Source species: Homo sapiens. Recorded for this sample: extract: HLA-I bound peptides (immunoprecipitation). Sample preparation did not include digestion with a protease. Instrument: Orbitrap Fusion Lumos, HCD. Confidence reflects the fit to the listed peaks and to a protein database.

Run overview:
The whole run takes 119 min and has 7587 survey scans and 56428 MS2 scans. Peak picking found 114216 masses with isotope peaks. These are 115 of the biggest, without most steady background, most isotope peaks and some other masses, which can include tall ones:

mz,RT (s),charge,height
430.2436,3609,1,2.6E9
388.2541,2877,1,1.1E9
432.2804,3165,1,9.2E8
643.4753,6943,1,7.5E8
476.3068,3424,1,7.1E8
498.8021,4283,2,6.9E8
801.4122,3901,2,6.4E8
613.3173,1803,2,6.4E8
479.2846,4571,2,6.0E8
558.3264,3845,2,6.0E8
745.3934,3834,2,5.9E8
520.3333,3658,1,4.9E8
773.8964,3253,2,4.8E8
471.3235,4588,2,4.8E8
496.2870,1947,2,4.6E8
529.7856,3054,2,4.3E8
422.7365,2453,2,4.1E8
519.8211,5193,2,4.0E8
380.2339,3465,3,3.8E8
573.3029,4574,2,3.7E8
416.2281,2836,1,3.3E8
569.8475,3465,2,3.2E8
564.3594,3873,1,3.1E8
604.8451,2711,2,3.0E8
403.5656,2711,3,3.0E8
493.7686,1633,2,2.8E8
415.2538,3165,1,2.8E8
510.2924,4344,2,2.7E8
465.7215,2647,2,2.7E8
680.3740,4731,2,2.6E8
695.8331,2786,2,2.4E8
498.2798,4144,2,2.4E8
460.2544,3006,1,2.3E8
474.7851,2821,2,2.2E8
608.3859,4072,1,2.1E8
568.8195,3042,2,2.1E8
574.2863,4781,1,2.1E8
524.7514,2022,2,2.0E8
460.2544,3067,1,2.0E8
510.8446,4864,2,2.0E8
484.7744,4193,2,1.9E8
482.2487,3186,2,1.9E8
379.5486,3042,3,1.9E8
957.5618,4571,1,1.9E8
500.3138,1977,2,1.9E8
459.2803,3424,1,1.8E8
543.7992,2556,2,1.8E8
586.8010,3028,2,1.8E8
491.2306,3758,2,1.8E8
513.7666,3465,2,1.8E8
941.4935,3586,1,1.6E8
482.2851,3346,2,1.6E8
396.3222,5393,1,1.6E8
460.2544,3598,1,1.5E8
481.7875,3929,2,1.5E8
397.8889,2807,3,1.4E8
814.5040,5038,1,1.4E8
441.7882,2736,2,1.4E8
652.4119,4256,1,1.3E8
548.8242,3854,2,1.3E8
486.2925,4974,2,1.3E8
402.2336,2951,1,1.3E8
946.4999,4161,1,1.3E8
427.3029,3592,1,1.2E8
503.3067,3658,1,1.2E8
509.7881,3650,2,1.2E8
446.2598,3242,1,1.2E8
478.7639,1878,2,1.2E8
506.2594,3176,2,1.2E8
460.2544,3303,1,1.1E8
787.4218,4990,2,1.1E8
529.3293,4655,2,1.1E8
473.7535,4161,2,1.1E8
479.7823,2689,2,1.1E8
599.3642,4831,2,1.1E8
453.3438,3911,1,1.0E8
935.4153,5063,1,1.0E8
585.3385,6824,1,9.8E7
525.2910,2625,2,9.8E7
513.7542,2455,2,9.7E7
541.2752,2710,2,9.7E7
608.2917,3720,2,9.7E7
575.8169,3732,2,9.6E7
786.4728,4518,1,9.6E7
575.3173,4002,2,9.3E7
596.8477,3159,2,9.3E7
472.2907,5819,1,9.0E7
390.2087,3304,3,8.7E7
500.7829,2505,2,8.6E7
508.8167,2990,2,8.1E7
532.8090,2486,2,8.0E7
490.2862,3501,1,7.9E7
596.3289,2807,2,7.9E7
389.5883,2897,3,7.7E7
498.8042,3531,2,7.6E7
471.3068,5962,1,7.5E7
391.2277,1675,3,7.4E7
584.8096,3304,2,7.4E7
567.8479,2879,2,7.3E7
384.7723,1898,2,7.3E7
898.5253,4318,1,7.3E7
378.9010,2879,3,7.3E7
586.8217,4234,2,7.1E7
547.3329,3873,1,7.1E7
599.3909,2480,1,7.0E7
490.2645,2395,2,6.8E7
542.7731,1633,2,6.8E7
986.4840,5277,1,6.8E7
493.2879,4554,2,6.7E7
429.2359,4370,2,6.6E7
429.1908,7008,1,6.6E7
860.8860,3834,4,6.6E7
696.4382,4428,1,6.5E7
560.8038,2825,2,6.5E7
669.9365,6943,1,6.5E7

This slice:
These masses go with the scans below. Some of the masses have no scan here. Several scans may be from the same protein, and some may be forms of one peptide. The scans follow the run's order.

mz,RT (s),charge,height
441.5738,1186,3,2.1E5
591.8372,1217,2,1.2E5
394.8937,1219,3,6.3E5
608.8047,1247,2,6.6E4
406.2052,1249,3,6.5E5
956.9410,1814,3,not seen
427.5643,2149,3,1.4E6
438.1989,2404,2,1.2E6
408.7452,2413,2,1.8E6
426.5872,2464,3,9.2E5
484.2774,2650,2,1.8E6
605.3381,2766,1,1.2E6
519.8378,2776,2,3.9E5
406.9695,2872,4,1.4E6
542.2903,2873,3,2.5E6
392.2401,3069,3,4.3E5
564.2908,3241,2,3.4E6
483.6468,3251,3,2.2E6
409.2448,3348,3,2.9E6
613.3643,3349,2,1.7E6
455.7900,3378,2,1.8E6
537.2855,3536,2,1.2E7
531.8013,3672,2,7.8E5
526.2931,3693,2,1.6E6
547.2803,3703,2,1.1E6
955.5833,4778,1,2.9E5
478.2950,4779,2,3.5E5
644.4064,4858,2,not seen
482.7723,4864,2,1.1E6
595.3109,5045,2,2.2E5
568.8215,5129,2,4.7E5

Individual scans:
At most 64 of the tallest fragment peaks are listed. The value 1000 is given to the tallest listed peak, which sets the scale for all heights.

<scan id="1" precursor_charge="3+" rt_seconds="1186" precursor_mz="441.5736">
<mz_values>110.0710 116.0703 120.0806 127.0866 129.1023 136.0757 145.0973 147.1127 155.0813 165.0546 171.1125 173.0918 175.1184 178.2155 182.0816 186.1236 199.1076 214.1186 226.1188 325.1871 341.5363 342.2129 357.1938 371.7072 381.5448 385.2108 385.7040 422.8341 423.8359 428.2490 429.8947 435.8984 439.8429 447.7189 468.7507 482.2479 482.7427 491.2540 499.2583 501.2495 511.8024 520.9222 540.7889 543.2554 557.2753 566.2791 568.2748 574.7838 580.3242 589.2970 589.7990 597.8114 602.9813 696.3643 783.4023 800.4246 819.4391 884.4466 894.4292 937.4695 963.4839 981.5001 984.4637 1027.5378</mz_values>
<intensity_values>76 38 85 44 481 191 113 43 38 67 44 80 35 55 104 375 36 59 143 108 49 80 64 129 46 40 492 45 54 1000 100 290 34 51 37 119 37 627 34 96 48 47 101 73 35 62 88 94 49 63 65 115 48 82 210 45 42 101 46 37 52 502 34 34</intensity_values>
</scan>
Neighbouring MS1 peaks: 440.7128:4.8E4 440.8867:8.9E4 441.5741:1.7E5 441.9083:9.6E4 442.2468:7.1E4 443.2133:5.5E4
Interpretation: KNVPTSKRETY [0.99]
Peaks accounted for: Imm-Y (136.08), y1+ (182.08), b2-NH3+ (226.12), b3-NH3+ (325.19), b3+ (342.21), int. VPTS (385.21), parent-NH3+++ (435.90), y8-H2O++ (482.25), y8-NH3++ (482.74), y8++ (491.25), y9++ (540.79), y4+ (568.27), y10-NH3++ (589.30), y10-NH3++ isotope (589.80), y10++ (597.81), y5+ (696.36), y6+ (783.40), y7+ (884.45), y8-H2O+ (963.48), y8+ (981.50)

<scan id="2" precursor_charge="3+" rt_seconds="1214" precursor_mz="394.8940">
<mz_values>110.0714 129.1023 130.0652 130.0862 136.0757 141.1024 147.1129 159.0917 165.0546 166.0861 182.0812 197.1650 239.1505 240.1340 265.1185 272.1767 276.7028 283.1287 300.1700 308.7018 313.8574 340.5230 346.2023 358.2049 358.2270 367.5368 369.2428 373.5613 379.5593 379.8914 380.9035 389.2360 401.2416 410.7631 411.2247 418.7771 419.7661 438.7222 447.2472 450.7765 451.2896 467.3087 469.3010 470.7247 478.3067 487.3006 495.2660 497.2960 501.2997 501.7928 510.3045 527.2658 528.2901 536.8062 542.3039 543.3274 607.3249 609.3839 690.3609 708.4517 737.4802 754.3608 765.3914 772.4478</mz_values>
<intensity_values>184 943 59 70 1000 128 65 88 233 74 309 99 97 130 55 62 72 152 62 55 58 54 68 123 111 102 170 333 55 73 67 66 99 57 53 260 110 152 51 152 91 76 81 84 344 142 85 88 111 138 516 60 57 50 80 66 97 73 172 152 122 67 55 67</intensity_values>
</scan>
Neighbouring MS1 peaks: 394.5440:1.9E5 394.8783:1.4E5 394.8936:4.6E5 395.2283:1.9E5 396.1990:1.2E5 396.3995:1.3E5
Interpretation: VM[Oxidation]RKLQKTY [0.99]
Peaks accounted for: Imm-Y (136.08), y1+ (182.08), y2-H2O+ (265.12), y2+ (283.13), parent-CH4SO+++ (373.56), y3+ (411.22), b7++ (450.78), b4-CH4SO+ (467.31), b8++ (501.30), y8-CH4SO++ (510.30), y8++ (542.30), b6-CH4SO+ (708.45), b6+ (772.45)

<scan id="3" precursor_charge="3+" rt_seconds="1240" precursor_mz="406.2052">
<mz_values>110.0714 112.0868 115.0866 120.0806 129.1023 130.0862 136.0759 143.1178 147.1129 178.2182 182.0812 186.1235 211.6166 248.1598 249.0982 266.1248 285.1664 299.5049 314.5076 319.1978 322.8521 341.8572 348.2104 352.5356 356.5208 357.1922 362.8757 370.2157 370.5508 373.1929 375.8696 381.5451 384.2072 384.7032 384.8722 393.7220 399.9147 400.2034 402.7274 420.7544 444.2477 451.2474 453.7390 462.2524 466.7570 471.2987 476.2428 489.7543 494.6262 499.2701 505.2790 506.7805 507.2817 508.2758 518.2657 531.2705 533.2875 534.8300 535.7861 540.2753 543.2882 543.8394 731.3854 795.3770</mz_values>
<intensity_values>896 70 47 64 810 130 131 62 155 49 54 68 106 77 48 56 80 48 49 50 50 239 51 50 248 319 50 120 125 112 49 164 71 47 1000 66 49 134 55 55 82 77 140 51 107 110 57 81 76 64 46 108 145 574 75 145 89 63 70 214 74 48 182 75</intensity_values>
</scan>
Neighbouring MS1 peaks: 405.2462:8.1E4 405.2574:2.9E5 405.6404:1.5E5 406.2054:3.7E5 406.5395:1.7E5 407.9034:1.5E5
Interpretation: HQRPTFRQM[Oxidation] [0.99]
Peaks accounted for: Imm-H (110.07), Imm-R-NH3 (112.09), Imm-F (120.08), b3++ (211.62), b2-NH3+ (249.10), b2+ (266.12), parent-CH4SO+++ (384.87), parent-H2O+++ (400.20), y7-CH4SO++ (444.25), b7-NH3++ (453.74), b7++ (462.25), y7++ (476.24), y8-CH4SO++ (508.28), y8-H2O++ (531.27), y8++ (540.28), y6-CH4SO+ (731.39), y6+ (795.38)

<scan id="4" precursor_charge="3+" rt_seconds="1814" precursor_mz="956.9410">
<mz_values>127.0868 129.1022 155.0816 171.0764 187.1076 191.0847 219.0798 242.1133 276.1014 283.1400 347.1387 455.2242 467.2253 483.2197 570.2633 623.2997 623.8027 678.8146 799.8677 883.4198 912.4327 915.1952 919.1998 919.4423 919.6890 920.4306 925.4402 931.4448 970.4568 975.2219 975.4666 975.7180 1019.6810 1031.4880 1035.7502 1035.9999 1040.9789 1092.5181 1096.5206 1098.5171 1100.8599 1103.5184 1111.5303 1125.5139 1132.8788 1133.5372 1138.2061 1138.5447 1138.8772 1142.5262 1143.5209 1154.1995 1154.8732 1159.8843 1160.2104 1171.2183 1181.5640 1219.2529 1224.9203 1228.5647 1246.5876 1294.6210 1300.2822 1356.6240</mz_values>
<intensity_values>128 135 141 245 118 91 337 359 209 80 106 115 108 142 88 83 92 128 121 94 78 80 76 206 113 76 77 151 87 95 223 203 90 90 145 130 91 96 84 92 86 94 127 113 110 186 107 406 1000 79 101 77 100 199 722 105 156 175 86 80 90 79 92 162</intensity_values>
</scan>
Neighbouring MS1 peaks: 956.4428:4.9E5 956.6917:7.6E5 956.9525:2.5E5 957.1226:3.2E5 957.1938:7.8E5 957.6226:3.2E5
Interpretation: no reliable match

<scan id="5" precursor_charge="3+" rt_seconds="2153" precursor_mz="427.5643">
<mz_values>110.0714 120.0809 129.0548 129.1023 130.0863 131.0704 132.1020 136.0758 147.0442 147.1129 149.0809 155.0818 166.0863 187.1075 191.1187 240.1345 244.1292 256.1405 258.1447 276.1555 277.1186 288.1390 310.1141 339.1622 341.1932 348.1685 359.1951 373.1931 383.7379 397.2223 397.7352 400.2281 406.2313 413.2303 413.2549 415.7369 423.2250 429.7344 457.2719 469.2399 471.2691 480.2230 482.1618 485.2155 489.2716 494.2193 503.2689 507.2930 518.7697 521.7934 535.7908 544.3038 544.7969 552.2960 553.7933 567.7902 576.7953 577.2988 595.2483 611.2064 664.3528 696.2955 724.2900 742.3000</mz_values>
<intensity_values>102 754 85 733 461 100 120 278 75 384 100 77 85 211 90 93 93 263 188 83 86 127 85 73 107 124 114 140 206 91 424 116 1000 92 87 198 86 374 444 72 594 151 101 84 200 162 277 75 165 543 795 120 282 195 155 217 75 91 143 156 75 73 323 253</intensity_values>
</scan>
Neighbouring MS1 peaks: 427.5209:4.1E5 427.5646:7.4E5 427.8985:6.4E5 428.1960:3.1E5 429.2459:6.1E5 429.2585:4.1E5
Interpretation: RM[Oxidation]RDAVLFEK [0.99]
Peaks accounted for: Imm-F (120.08), y1-H2O+ (129.10), y1-NH3+ (130.09), y1+ (147.11), y2-H2O+ (258.14), y2+ (276.16), b4++ (288.14), b6++ (373.19), parent-CH4SO+++ (406.23), y3+ (423.23), b7++ (429.73), y8++ (489.27), b8++ (503.27), b9++ (567.79)

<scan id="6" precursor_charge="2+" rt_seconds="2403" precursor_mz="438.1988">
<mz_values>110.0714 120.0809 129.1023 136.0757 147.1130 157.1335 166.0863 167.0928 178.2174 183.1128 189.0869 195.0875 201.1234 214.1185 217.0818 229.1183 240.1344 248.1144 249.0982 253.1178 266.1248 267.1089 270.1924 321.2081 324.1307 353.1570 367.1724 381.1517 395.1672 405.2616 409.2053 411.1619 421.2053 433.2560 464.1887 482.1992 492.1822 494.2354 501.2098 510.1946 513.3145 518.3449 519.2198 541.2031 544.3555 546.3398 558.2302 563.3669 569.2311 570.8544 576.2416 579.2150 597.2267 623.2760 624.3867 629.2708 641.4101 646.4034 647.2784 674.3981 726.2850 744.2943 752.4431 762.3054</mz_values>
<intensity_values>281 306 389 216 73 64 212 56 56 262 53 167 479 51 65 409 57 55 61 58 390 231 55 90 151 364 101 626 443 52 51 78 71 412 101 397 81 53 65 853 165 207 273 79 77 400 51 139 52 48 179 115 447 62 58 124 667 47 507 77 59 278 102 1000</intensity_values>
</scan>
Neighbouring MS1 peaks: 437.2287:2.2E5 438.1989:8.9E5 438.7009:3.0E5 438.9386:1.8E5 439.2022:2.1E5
Interpretation: IDAGHESF [0.99]
Peaks accounted for: Imm-H (110.07), Imm-F (120.08), y1+ (166.09), a2+ (201.12), b2+ (229.12), y2+ (253.12), int. AGH (266.12), int. GHE (324.13), int. DAGH (381.15), int. AGHE (395.17), int. GHES (411.16), b5+ (494.24), y4-H2O+ (501.21), y4+ (519.22), y5-H2O+ (558.23), y5+ (576.24), b6+ (623.28), y6-H2O+ (629.27), y6+ (647.28), y7-H2O+ (744.29), y7+ (762.31)

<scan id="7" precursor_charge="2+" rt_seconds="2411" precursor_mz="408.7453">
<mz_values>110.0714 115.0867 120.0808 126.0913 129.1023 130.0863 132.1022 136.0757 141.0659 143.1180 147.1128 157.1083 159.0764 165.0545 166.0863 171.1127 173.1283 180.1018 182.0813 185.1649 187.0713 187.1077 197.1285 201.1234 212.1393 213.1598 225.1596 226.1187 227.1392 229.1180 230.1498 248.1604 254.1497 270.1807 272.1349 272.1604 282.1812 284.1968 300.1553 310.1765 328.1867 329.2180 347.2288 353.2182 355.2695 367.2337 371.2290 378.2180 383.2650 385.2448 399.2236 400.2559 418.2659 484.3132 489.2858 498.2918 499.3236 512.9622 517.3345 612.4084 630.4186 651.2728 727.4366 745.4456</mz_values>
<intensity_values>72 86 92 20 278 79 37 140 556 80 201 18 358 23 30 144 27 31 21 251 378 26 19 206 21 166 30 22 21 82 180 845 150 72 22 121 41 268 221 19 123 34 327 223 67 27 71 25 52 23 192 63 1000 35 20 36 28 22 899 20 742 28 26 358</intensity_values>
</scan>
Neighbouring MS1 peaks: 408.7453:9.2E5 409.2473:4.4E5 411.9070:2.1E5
Interpretation: ADLVAVTK [0.99]
Peaks accounted for: y1-H2O+ (129.10), y1-NH3+ (130.09), int. VA-CO (143.12), y1+ (147.11), a2+ (159.08), int. VA (171.11), int. LV-CO (185.16), b2+ (187.07), y4-NH3++ (201.12), int. LV (213.16), int. DL (229.12), y2-H2O+ (230.15), y2+ (248.16), int. VAV (270.18), a3+ (272.16), int. LVA (284.20), b3+ (300.16), int. DLV (328.19), y3-H2O+ (329.22), y3+ (347.23), a4+ (371.23), int. LVAV (383.27), b4+ (399.22), y4-H2O+ (400.26), y4+ (418.27), y5-H2O+ (499.32), y5+ (517.33), y6-H2O+ (612.41), y6+ (630.42), y7-H2O+ (727.44), y7+ (745.45)

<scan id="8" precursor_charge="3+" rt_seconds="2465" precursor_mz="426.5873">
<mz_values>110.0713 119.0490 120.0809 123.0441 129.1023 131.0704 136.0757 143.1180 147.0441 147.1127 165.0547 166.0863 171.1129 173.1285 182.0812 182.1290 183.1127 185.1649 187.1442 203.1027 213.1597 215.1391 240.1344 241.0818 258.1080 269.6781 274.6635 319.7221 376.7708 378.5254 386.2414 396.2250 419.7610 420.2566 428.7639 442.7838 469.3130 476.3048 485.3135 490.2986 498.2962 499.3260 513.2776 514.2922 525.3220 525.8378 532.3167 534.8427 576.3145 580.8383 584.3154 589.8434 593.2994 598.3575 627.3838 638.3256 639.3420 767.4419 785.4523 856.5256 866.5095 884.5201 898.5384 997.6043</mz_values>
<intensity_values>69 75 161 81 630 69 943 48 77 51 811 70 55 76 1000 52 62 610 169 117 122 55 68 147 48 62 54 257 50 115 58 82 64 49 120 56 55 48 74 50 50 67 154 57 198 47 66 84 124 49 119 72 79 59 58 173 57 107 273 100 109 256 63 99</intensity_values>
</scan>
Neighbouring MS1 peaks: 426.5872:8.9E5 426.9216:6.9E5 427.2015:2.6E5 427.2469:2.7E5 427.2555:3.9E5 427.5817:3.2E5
Interpretation: VIKQEKLGTVY [0.99]
Peaks accounted for: Imm-Y (136.08), y1+ (182.08), a2+ (185.16), b2+ (213.16), b4+ (469.31), b9-H2O++ (490.30), y10-H2O++ (580.84), y10++ (589.84), b5+ (598.36), b9+ (997.60)

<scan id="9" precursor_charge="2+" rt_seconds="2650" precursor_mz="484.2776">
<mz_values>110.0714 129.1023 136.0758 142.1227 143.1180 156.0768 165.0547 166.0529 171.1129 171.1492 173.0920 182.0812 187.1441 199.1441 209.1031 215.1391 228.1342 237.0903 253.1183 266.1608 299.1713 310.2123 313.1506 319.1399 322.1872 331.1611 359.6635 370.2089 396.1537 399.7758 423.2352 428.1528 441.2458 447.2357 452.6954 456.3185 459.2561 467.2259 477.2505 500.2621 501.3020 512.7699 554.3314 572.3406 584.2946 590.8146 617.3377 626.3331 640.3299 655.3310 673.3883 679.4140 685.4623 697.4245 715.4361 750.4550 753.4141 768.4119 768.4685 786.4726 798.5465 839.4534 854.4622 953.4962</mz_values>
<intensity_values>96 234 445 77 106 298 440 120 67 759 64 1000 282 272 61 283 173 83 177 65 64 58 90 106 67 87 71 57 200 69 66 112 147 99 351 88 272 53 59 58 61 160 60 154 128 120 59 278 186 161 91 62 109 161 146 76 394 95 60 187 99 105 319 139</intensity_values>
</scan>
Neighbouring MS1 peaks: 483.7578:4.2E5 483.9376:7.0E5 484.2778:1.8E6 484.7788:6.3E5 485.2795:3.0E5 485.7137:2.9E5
Interpretation: ITIKGTTAY [0.99]
Peaks accounted for: Imm-Y (136.08), y1+ (182.08), a2+ (187.14), b2+ (215.14), y2+ (253.12), b3-H2O+ (310.21), int. GTTA (331.16), b4+ (456.32), y6+ (640.33), b7-H2O+ (697.42), b7+ (715.44), y7+ (753.41), b8-H2O+ (768.47), b8+ (786.47), y8+ (854.46)

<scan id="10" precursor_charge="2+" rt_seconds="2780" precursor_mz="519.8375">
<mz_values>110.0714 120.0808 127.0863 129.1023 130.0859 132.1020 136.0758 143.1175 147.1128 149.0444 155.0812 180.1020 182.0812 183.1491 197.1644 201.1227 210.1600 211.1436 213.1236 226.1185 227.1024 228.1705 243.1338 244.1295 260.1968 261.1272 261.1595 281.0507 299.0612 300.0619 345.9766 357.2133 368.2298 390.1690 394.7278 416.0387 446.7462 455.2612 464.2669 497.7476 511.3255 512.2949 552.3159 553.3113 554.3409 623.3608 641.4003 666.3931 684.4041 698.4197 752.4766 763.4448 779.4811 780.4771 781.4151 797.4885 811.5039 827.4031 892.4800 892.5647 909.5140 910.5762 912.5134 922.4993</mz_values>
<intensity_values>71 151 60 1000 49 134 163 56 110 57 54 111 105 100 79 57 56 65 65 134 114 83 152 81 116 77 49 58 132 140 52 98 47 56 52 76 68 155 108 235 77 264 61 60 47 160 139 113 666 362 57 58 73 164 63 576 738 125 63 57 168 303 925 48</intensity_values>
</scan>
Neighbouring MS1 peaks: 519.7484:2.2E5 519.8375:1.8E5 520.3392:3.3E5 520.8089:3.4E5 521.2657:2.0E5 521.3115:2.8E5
Interpretation: KVLGPNGLLK [0.99]
Peaks accounted for: y1-H2O+ (129.10), y1-NH3+ (130.09), y1+ (147.11), b2-H2O+ (210.16), b2-NH3+ (211.14), b2+ (228.17), y2+ (260.20), parent-NH3++ (511.33), y6+ (641.40), b7+ (666.39), y7+ (698.42), b8+ (779.48), y8+ (811.50), b9+ (892.56), y9+ (910.58)

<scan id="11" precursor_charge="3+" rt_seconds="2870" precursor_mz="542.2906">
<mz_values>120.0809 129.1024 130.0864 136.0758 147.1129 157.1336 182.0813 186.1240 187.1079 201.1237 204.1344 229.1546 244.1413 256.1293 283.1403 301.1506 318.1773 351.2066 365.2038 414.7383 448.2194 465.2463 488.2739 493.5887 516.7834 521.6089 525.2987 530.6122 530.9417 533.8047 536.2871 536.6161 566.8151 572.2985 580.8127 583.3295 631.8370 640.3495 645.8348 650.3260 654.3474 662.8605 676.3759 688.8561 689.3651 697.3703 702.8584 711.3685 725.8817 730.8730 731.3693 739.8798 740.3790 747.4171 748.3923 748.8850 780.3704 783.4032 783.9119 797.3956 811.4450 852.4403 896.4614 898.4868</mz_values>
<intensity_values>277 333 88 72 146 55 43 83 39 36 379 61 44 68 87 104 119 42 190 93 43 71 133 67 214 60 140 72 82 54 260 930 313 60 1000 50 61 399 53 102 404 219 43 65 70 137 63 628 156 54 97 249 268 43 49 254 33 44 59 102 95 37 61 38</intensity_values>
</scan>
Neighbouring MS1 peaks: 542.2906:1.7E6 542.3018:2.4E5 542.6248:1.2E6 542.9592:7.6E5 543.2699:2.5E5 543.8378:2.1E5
Interpretation: RSRSIEVFGQFNGK [0.99]
Peaks accounted for: Imm-F (120.08), y1-H2O+ (129.10), y1-NH3+ (130.09), y1+ (147.11), y2-H2O+ (186.12), y2-NH3+ (187.11), int. SI (201.12), y2+ (204.13), b2+ (244.14), y3-NH3+ (301.15), y3+ (318.18), b6++ (365.20), b7++ (414.74), y4-NH3+ (448.22), y4+ (465.25), b8++ (488.27), b9++ (516.78), parent-H2O+++ (536.29), parent-NH3+++ (536.62), b10-NH3++ (572.30), b10++ (580.81), b5-NH3+ (583.33), b11-NH3++ (645.83), y6+ (650.33), b11++ (654.35), b12-NH3++ (702.86), b12++ (711.37), y13-H2O++ (725.88), b13-H2O++ (730.87), b13-NH3++ (731.37), b13++ (739.88), b13++ isotope (740.38), y7-NH3+ (780.37), y7+ (797.40), b7-NH3+ (811.45), y8+ (896.46)

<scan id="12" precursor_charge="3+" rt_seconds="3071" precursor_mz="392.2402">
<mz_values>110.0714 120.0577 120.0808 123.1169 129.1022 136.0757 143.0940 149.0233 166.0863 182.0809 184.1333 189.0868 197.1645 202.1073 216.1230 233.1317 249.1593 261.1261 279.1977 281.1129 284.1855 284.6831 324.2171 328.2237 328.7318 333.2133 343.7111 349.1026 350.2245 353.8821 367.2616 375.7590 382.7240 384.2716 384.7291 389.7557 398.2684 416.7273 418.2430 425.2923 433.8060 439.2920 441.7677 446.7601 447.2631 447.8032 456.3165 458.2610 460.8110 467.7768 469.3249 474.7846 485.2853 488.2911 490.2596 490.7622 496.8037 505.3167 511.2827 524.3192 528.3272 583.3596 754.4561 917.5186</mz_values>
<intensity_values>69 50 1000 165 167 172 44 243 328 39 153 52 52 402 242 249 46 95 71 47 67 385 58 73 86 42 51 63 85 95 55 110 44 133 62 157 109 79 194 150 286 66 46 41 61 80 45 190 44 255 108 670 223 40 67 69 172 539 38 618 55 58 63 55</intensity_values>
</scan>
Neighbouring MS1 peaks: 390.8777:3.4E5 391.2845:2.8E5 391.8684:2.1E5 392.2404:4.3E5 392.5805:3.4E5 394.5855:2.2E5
Interpretation: KQRRLLVDF [0.90]
Peaks accounted for: b2-H2O++ (120.08), y1+ (166.09), y2+ (281.11), b5-NH3++ (333.21), b6-NH3++ (389.76), b6++ (398.27), b7-NH3++ (439.29), b7++ (447.80), b8-NH3++ (496.80), b8++ (505.32)

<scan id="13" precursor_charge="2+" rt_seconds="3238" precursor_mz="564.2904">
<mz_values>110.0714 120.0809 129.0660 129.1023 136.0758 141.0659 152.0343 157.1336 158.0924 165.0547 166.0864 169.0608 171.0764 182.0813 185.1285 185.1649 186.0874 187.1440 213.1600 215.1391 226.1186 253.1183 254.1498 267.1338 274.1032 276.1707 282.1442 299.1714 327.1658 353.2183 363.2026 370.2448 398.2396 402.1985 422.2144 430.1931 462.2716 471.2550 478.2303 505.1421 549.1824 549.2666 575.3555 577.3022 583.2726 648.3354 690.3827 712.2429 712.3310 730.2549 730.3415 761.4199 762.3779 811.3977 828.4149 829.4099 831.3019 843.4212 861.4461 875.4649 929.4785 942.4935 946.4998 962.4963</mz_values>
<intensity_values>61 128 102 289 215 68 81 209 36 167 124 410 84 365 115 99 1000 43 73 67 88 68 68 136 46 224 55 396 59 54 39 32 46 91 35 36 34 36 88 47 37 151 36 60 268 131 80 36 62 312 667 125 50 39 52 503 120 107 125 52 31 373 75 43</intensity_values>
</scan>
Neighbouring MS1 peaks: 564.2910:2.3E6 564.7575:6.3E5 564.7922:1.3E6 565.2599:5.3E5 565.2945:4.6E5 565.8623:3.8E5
Interpretation: GQLVFKSDAY [0.99]
Peaks accounted for: Imm-F (120.08), Imm-Y (136.08), a2+ (158.09), b2-NH3+ (169.06), y1+ (182.08), int. LV-CO (185.16), b2+ (186.09), int. LV (213.16), y2+ (253.12), int. SDA (274.10), int. FK (276.17), b3-NH3+ (282.14), b3+ (299.17), int. FKS (363.20), a4+ (370.24), b4+ (398.24), int. KSDA (402.20), int. VFKS (462.27), int. FKSD (478.23), y5+ (583.27), y6-H2O+ (712.33), y6+ (730.34), y7-H2O+ (811.40), y7+ (829.41), b8+ (875.46), b9-NH3+ (929.48), y8+ (942.49), b9+ (946.50)

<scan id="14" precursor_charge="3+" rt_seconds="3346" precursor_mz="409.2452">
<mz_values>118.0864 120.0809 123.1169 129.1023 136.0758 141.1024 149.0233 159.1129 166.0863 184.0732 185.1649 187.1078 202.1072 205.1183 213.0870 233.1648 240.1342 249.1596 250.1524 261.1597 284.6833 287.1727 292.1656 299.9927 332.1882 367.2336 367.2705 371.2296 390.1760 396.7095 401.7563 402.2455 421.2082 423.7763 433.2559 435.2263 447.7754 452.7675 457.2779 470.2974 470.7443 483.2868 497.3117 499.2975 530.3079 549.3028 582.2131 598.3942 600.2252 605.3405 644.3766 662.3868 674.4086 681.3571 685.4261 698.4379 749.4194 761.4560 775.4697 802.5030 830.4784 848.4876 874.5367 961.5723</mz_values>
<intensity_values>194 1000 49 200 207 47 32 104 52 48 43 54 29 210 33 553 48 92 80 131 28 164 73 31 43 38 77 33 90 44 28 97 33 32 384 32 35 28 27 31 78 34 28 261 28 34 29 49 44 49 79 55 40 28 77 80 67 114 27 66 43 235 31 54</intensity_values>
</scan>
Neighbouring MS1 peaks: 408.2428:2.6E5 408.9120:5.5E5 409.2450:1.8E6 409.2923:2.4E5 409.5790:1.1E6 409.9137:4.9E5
Interpretation: FLYKEKLVSV [0.99]
Peaks accounted for: y1+ (118.09), Imm-F (120.08), Imm-Y (136.08), y2-H2O+ (187.11), y2+ (205.12), a2+ (233.16), b2+ (261.16), int. YK (292.17), int. EKL (371.23), y7++ (401.76), int. YKE (421.21), b7-H2O++ (452.77), int. EKLV (470.30), y8++ (483.29), int. YKEK (549.30), y6+ (674.41), b5+ (681.36), y7+ (802.50)
Likely also present: RLYPPVPGIGR, 3+, precursor 408.91. Ions: y4+ (402.25), b3+ (433.26), y5+ (499.30), b4+ (530.31)

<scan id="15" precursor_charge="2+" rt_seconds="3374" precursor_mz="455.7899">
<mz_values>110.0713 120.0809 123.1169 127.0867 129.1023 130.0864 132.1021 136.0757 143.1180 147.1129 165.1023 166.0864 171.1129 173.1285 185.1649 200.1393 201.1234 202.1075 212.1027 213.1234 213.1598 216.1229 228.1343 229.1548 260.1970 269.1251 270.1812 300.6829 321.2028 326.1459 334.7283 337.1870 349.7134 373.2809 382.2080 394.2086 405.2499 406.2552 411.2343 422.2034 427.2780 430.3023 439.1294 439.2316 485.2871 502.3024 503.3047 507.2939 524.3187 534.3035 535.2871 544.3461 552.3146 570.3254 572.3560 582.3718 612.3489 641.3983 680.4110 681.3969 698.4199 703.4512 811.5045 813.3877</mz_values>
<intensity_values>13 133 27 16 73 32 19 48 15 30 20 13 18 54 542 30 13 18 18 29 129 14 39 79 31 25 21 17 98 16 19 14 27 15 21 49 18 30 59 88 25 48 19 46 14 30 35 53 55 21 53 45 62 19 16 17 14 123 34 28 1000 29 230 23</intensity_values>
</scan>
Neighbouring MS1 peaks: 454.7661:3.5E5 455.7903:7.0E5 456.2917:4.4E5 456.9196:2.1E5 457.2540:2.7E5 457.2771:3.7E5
Against scan 10, this peptide measures about 128.10 Da lighter. Recurring here: scan 10's y1+, y2+, y6+, y7+ and y8+.
Interpretation: VLGPNGLLK [0.99]
Peaks accounted for: y1-H2O+ (129.10), y1-NH3+ (130.09), int. LG-CO (143.12), y1+ (147.11), int. LG (171.11), a2+ (185.16), int. PN (212.10), b2+ (213.16), y2+ (260.20), int. GPN (269.13), b3+ (270.18), y6++ (321.20), int. GPNG (326.15), y7++ (349.71), y3+ (373.28), int. LGPN (382.21), y8++ (406.26), y4+ (430.30), y5+ (544.35), y6+ (641.40), y7-NH3+ (681.40), y7+ (698.42), y8+ (811.50)

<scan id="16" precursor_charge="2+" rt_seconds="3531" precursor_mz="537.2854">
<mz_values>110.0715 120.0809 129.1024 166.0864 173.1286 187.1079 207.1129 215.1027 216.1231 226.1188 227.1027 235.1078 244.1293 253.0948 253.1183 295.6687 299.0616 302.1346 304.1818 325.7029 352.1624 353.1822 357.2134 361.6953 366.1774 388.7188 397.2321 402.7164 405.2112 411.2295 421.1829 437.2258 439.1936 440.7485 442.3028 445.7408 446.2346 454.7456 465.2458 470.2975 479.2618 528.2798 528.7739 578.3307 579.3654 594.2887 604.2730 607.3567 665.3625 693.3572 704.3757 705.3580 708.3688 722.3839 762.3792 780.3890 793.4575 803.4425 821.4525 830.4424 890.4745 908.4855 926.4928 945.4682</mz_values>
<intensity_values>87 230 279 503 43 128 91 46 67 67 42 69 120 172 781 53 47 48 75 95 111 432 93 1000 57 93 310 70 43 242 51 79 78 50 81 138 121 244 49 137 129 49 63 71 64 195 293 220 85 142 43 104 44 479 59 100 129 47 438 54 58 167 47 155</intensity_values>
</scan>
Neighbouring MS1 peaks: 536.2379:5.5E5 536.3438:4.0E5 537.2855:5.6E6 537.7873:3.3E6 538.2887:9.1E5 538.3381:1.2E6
Interpretation: KDLIHDVSF [0.99]
Peaks accounted for: Imm-H (110.07), Imm-F (120.08), y1+ (166.09), int. VS (187.11), int. DV (215.10), b2-H2O+ (226.12), b2-NH3+ (227.10), y2-H2O+ (235.11), b2+ (244.13), int. HD (253.09), y2+ (253.12), b5-NH3++ (295.67), int. DVS (302.13), b5++ (304.18), int. HDV (352.16), b6-NH3++ (353.18), b3+ (357.21), b6++ (361.70), int. IHD (366.18), b7-NH3++ (402.72), b7++ (411.23), int. HDVS (439.19), a4+ (442.30), b8-H2O++ (445.74), b8-NH3++ (446.23), b8++ (454.75), int. IHDV (465.25), b4+ (470.30), int. DLIH (479.26), parent-H2O++ (528.28), parent-NH3++ (528.77), a5+ (579.37), y5+ (604.27), b5+ (607.36), b6-H2O+ (704.38), b6-NH3+ (705.36), b6+ (722.38), a7+ (793.46), b7-H2O+ (803.44), b7+ (821.45), y7+ (830.44), b8-H2O+ (890.47), b8+ (908.49), y8+ (945.47)

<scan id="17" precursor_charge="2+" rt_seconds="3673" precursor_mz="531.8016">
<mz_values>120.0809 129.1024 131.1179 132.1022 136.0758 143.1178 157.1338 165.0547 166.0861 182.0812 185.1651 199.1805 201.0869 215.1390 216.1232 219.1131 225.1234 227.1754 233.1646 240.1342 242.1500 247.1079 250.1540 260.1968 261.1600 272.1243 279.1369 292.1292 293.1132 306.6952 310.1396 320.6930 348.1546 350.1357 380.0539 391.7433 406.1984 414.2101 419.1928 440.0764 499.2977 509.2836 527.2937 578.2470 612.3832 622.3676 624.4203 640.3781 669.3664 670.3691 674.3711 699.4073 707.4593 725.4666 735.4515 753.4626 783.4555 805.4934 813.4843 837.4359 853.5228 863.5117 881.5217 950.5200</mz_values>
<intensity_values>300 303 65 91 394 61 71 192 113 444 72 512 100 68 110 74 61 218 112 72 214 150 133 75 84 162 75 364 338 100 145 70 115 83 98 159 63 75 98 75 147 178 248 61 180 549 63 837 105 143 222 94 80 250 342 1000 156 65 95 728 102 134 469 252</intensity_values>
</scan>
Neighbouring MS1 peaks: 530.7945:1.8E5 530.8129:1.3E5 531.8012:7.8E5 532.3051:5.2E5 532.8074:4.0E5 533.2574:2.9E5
Interpretation: EQRLILQY [0.99]
Peaks accounted for: Imm-Y (136.08), y1+ (182.08), int. LI-CO (199.18), int. LI (227.18), int. LQ (242.15), y2-H2O+ (292.13), y2-NH3+ (293.11), y2+ (310.14), b5++ (320.69), y3-NH3+ (406.20), b3+ (414.21), a4+ (499.30), b4-H2O+ (509.28), b4+ (527.29), a5+ (612.38), b5-H2O+ (622.37), b5+ (640.38), a6+ (725.47), b6-H2O+ (735.45), b6+ (753.46), y6+ (805.49), a7+ (853.52), b7-H2O+ (863.51), b7+ (881.52)

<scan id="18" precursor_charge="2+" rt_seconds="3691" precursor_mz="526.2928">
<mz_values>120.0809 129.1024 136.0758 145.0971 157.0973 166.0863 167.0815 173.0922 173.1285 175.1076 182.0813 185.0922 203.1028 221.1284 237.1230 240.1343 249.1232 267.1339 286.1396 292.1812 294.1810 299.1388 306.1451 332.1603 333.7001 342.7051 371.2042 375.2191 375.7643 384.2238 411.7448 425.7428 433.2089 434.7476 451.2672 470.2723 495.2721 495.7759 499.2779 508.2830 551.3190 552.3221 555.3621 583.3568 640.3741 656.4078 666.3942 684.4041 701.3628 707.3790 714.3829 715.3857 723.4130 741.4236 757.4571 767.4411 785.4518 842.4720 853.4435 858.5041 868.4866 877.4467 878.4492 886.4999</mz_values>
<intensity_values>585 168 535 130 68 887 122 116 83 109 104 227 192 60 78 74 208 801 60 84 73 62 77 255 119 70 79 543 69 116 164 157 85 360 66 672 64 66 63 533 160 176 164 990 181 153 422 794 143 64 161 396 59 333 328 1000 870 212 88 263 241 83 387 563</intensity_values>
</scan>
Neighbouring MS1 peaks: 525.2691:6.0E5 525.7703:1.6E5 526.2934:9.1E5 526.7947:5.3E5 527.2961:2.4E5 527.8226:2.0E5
Interpretation: RDVVLTTTF [0.99]
Peaks accounted for: Imm-F (120.08), y1+ (166.09), int. TT-CO (175.11), int. TT-H2O (185.09), int. TT (203.10), y2-H2O+ (249.12), y2+ (267.13), b5++ (292.18), b6-H2O++ (333.70), b6++ (342.71), b3+ (371.20), b7-H2O++ (384.22), b8-H2O++ (434.75), b4+ (470.27), a5+ (555.36), b5+ (583.36), a6+ (656.41), b6-H2O+ (666.39), b6+ (684.40), a7+ (757.46), b7-H2O+ (767.44), b7+ (785.45), a8+ (858.50), b8-H2O+ (868.49), b8+ (886.50)

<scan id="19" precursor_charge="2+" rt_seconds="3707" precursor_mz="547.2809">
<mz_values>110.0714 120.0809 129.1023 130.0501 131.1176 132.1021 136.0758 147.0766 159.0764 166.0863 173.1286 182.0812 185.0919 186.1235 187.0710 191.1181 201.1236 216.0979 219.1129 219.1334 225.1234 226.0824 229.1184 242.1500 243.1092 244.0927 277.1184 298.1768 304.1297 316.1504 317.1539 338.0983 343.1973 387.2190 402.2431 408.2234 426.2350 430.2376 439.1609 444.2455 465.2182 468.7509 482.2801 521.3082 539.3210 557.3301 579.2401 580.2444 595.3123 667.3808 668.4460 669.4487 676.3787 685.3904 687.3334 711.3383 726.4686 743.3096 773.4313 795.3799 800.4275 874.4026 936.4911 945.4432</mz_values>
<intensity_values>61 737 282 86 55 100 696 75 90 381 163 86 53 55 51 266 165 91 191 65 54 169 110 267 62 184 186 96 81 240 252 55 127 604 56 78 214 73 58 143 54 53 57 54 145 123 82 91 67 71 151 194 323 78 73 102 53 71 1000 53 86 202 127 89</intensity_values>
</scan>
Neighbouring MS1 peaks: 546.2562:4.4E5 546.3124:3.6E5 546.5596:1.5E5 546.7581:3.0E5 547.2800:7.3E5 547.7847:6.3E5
Interpretation: IQTTIQNEF [0.99]
Peaks accounted for: Imm-F (120.08), y1+ (166.09), b2-NH3+ (225.12), b2+ (242.15), y2-H2O+ (277.12), b3+ (343.20), b4-H2O+ (426.24), b4+ (444.25), b5-H2O+ (539.32), b5+ (557.33), b6-H2O+ (667.38), b6+ (685.39)

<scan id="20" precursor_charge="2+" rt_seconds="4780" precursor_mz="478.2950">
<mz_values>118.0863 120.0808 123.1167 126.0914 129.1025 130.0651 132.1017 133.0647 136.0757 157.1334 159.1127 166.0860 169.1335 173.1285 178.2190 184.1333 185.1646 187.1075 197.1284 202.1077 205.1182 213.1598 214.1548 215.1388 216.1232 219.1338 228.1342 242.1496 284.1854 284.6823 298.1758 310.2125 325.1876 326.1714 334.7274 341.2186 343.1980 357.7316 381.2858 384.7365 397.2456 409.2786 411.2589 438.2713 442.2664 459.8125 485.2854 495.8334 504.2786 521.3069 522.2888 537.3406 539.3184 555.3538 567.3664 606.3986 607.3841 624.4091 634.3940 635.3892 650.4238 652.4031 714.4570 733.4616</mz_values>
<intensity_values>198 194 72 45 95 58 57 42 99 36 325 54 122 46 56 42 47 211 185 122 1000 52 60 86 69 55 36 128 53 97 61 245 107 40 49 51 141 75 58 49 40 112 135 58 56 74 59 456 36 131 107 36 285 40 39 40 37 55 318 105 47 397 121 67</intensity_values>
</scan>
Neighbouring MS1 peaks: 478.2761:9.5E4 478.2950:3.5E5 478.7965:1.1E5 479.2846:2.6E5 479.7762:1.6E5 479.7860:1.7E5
Interpretation: QLTPVLVSV [0.99]
Peaks accounted for: y1+ (118.09), int. PV-CO (169.13), int. VL-CO (185.16), y2-H2O+ (187.11), int. PV (197.13), y2+ (205.12), int. VL (213.16), a2+ (214.15), int. LT (215.14), b2+ (242.15), int. TPV (298.18), int. PVL (310.21), b3-H2O+ (325.19), b3-NH3+ (326.17), b3+ (343.20), int. PVLV (409.28), int. LTPV (411.26), b5-H2O+ (521.31), b5-NH3+ (522.29), b5+ (539.32), a6+ (624.41), b6-H2O+ (634.39), b6+ (652.40), b7-H2O+ (733.46)

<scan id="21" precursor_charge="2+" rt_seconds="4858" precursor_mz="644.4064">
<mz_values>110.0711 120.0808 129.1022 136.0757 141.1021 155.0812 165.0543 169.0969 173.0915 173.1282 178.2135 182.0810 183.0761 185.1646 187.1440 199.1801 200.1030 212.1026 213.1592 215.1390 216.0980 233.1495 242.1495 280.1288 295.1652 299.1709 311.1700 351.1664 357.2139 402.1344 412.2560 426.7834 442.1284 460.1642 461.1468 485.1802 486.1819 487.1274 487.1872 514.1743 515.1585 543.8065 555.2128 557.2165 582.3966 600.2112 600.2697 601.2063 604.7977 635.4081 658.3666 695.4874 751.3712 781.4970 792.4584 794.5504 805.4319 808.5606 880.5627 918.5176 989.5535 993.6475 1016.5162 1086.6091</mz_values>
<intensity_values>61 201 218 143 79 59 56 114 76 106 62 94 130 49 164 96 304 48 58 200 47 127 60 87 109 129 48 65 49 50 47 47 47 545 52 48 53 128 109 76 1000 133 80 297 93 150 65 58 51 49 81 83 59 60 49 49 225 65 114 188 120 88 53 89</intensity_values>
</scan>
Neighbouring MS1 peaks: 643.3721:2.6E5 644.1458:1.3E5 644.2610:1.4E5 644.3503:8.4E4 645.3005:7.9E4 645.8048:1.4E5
Interpretation: AQVLLQKVLLY [0.99]
Peaks accounted for: Imm-Y (136.08), y1+ (182.08), b2-NH3+ (183.08), b2+ (200.10), y2+ (295.17), b3+ (299.17), b4+ (412.26), y5+ (635.41), b7+ (781.50), b8+ (880.56), b9+ (993.65)

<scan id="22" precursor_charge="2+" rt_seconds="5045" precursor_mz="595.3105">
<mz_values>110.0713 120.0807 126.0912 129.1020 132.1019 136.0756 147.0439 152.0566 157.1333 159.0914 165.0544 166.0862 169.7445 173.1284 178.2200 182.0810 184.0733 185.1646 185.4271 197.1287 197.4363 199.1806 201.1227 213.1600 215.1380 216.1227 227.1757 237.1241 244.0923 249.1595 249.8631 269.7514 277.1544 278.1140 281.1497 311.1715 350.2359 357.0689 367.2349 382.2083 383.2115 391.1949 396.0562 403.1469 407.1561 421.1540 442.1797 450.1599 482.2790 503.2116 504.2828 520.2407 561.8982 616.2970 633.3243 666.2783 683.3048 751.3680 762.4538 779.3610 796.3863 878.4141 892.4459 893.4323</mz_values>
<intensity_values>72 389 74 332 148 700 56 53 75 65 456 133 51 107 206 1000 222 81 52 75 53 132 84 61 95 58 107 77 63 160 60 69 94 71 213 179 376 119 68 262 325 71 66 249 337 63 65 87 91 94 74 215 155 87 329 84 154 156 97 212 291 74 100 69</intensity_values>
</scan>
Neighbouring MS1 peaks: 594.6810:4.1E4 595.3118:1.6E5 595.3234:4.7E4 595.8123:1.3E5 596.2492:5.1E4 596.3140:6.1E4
Interpretation: LLYNEYIVY [0.98]
Peaks accounted for: Imm-Y (136.08), y1+ (182.08), a2+ (199.18), b2+ (227.18), y2+ (281.15), int. LYN (391.19), int. YNE (407.16), b4+ (504.28), int. LYNE (520.24), b5-NH3+ (616.30), b5+ (633.32), b6-NH3+ (779.36), b6+ (796.39), b7-NH3+ (892.45)

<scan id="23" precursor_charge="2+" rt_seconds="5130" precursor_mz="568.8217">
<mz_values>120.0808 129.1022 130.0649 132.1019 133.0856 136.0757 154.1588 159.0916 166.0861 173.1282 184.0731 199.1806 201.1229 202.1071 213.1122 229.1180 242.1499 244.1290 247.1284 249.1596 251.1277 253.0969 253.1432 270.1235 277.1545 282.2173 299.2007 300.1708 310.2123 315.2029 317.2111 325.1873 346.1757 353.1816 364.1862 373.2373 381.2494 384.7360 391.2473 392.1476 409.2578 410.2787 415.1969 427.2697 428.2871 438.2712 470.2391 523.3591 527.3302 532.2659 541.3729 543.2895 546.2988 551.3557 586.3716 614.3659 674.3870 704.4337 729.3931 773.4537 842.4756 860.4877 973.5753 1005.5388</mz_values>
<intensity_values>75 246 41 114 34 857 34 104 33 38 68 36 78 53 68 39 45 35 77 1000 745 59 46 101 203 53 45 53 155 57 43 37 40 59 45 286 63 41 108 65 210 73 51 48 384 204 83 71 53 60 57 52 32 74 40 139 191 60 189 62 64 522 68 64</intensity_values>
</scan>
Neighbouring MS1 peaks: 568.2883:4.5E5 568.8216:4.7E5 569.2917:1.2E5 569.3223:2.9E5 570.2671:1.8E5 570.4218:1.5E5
Interpretation: YLSVKIWDL [0.99]
Peaks accounted for: y1+ (132.10), Imm-Y (136.08), Imm-W (159.09), int. LS-CO (173.13), int. LS (201.12), y2-H2O+ (229.12), y2+ (247.13), a2+ (249.16), b2+ (277.15), int. IW (300.17), int. SVK (315.20), b3-H2O+ (346.18), b3+ (364.19), y3-H2O+ (415.20), int. LSVK (428.29), int. VKIW (527.33), int. KIWD (543.29), y5+ (674.39), b6+ (704.43), y6+ (773.45), y7-H2O+ (842.48), y7+ (860.49), y8+ (973.58), b8+ (1005.54)

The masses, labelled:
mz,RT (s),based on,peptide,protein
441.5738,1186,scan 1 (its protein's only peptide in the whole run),KNVPTSKRETY,MRPS9 (rests on one peptide)
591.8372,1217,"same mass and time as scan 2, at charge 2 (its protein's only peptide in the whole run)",VM[Oxidation]RKLQKTY,PTPA (rests on one peptide)
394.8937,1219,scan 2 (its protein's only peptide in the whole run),VM[Oxidation]RKLQKTY,PTPA (rests on one peptide)
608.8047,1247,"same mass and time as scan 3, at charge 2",HQRPTFRQM[Oxidation],FLNB
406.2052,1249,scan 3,HQRPTFRQM[Oxidation],FLNB
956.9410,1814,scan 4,unassigned,-
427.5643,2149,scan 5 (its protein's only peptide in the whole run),RM[Oxidation]RDAVLFEK,PLGLB1 (rests on one peptide)
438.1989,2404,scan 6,IDAGHESF,CTSL
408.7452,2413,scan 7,ADLVAVTK,MMAA
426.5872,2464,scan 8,VIKQEKLGTVY,NR3C1
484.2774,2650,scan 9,ITIKGTTAY,ABCC2
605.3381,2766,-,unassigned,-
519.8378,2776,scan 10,KVLGPNGLLK,ABCC2
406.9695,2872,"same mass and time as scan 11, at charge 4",RSRSIEVFGQFNGK,C9
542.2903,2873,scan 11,RSRSIEVFGQFNGK,C9
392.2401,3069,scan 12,KQRRLLVDF,NR3C1
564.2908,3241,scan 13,GQLVFKSDAY,PARP1
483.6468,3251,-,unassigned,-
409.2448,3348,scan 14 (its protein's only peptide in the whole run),FLYKEKLVSV,DNASE1L3 (rests on one peptide)
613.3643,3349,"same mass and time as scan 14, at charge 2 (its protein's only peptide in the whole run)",FLYKEKLVSV,DNASE1L3 (rests on one peptide)
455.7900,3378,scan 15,VLGPNGLLK,ABCC2
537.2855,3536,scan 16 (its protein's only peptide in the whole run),KDLIHDVSF,SEH1L (rests on one peptide)
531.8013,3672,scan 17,EQRLILQY,DCAF1
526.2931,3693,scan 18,RDVVLTTTF,C9
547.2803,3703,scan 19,IQTTIQNEF,ABCC2
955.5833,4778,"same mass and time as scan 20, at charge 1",QLTPVLVSV,ABCC2
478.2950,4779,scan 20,QLTPVLVSV,ABCC2
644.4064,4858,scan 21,AQVLLQKVLLY,MMAA
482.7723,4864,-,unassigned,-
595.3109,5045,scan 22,LLYNEYIVY,PARP1
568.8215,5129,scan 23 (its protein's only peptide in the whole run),YLSVKIWDL,PPP2R2A (rests on one peptide)

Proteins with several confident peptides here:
- Scans 7 and 21: 2 peptides of Methylmalonic aciduria type A protein, mitochondrial (MMAA, Q8IVH4). These scans cover residues 119-129 and 283-290 of its 418 residues.
- Scans 8 and 12: 2 peptides of Glucocorticoid receptor (NR3C1, P04150). These scans cover residues 57-65 and 291-301 of its 777 residues.
- Scans 9, 10, 15, 19 and 20: 5 peptides of ATP-binding cassette sub-family C member 2 (ABCC2, Q92887). These scans cover residues 551-559, 695-703, 802-811 and 1475-1483 of its 1545 residues.
- Scans 11 and 18: 2 peptides of Complement component C9 (C9, P02748). These scans cover residues 63-76 and 311-319 of its 559 residues.
- Scans 13 and 22: 2 peptides of Poly [ADP-ribose] polymerase 1 (PARP1, P09874). These scans cover residues 300-309 and 984-992 of its 1014 residues.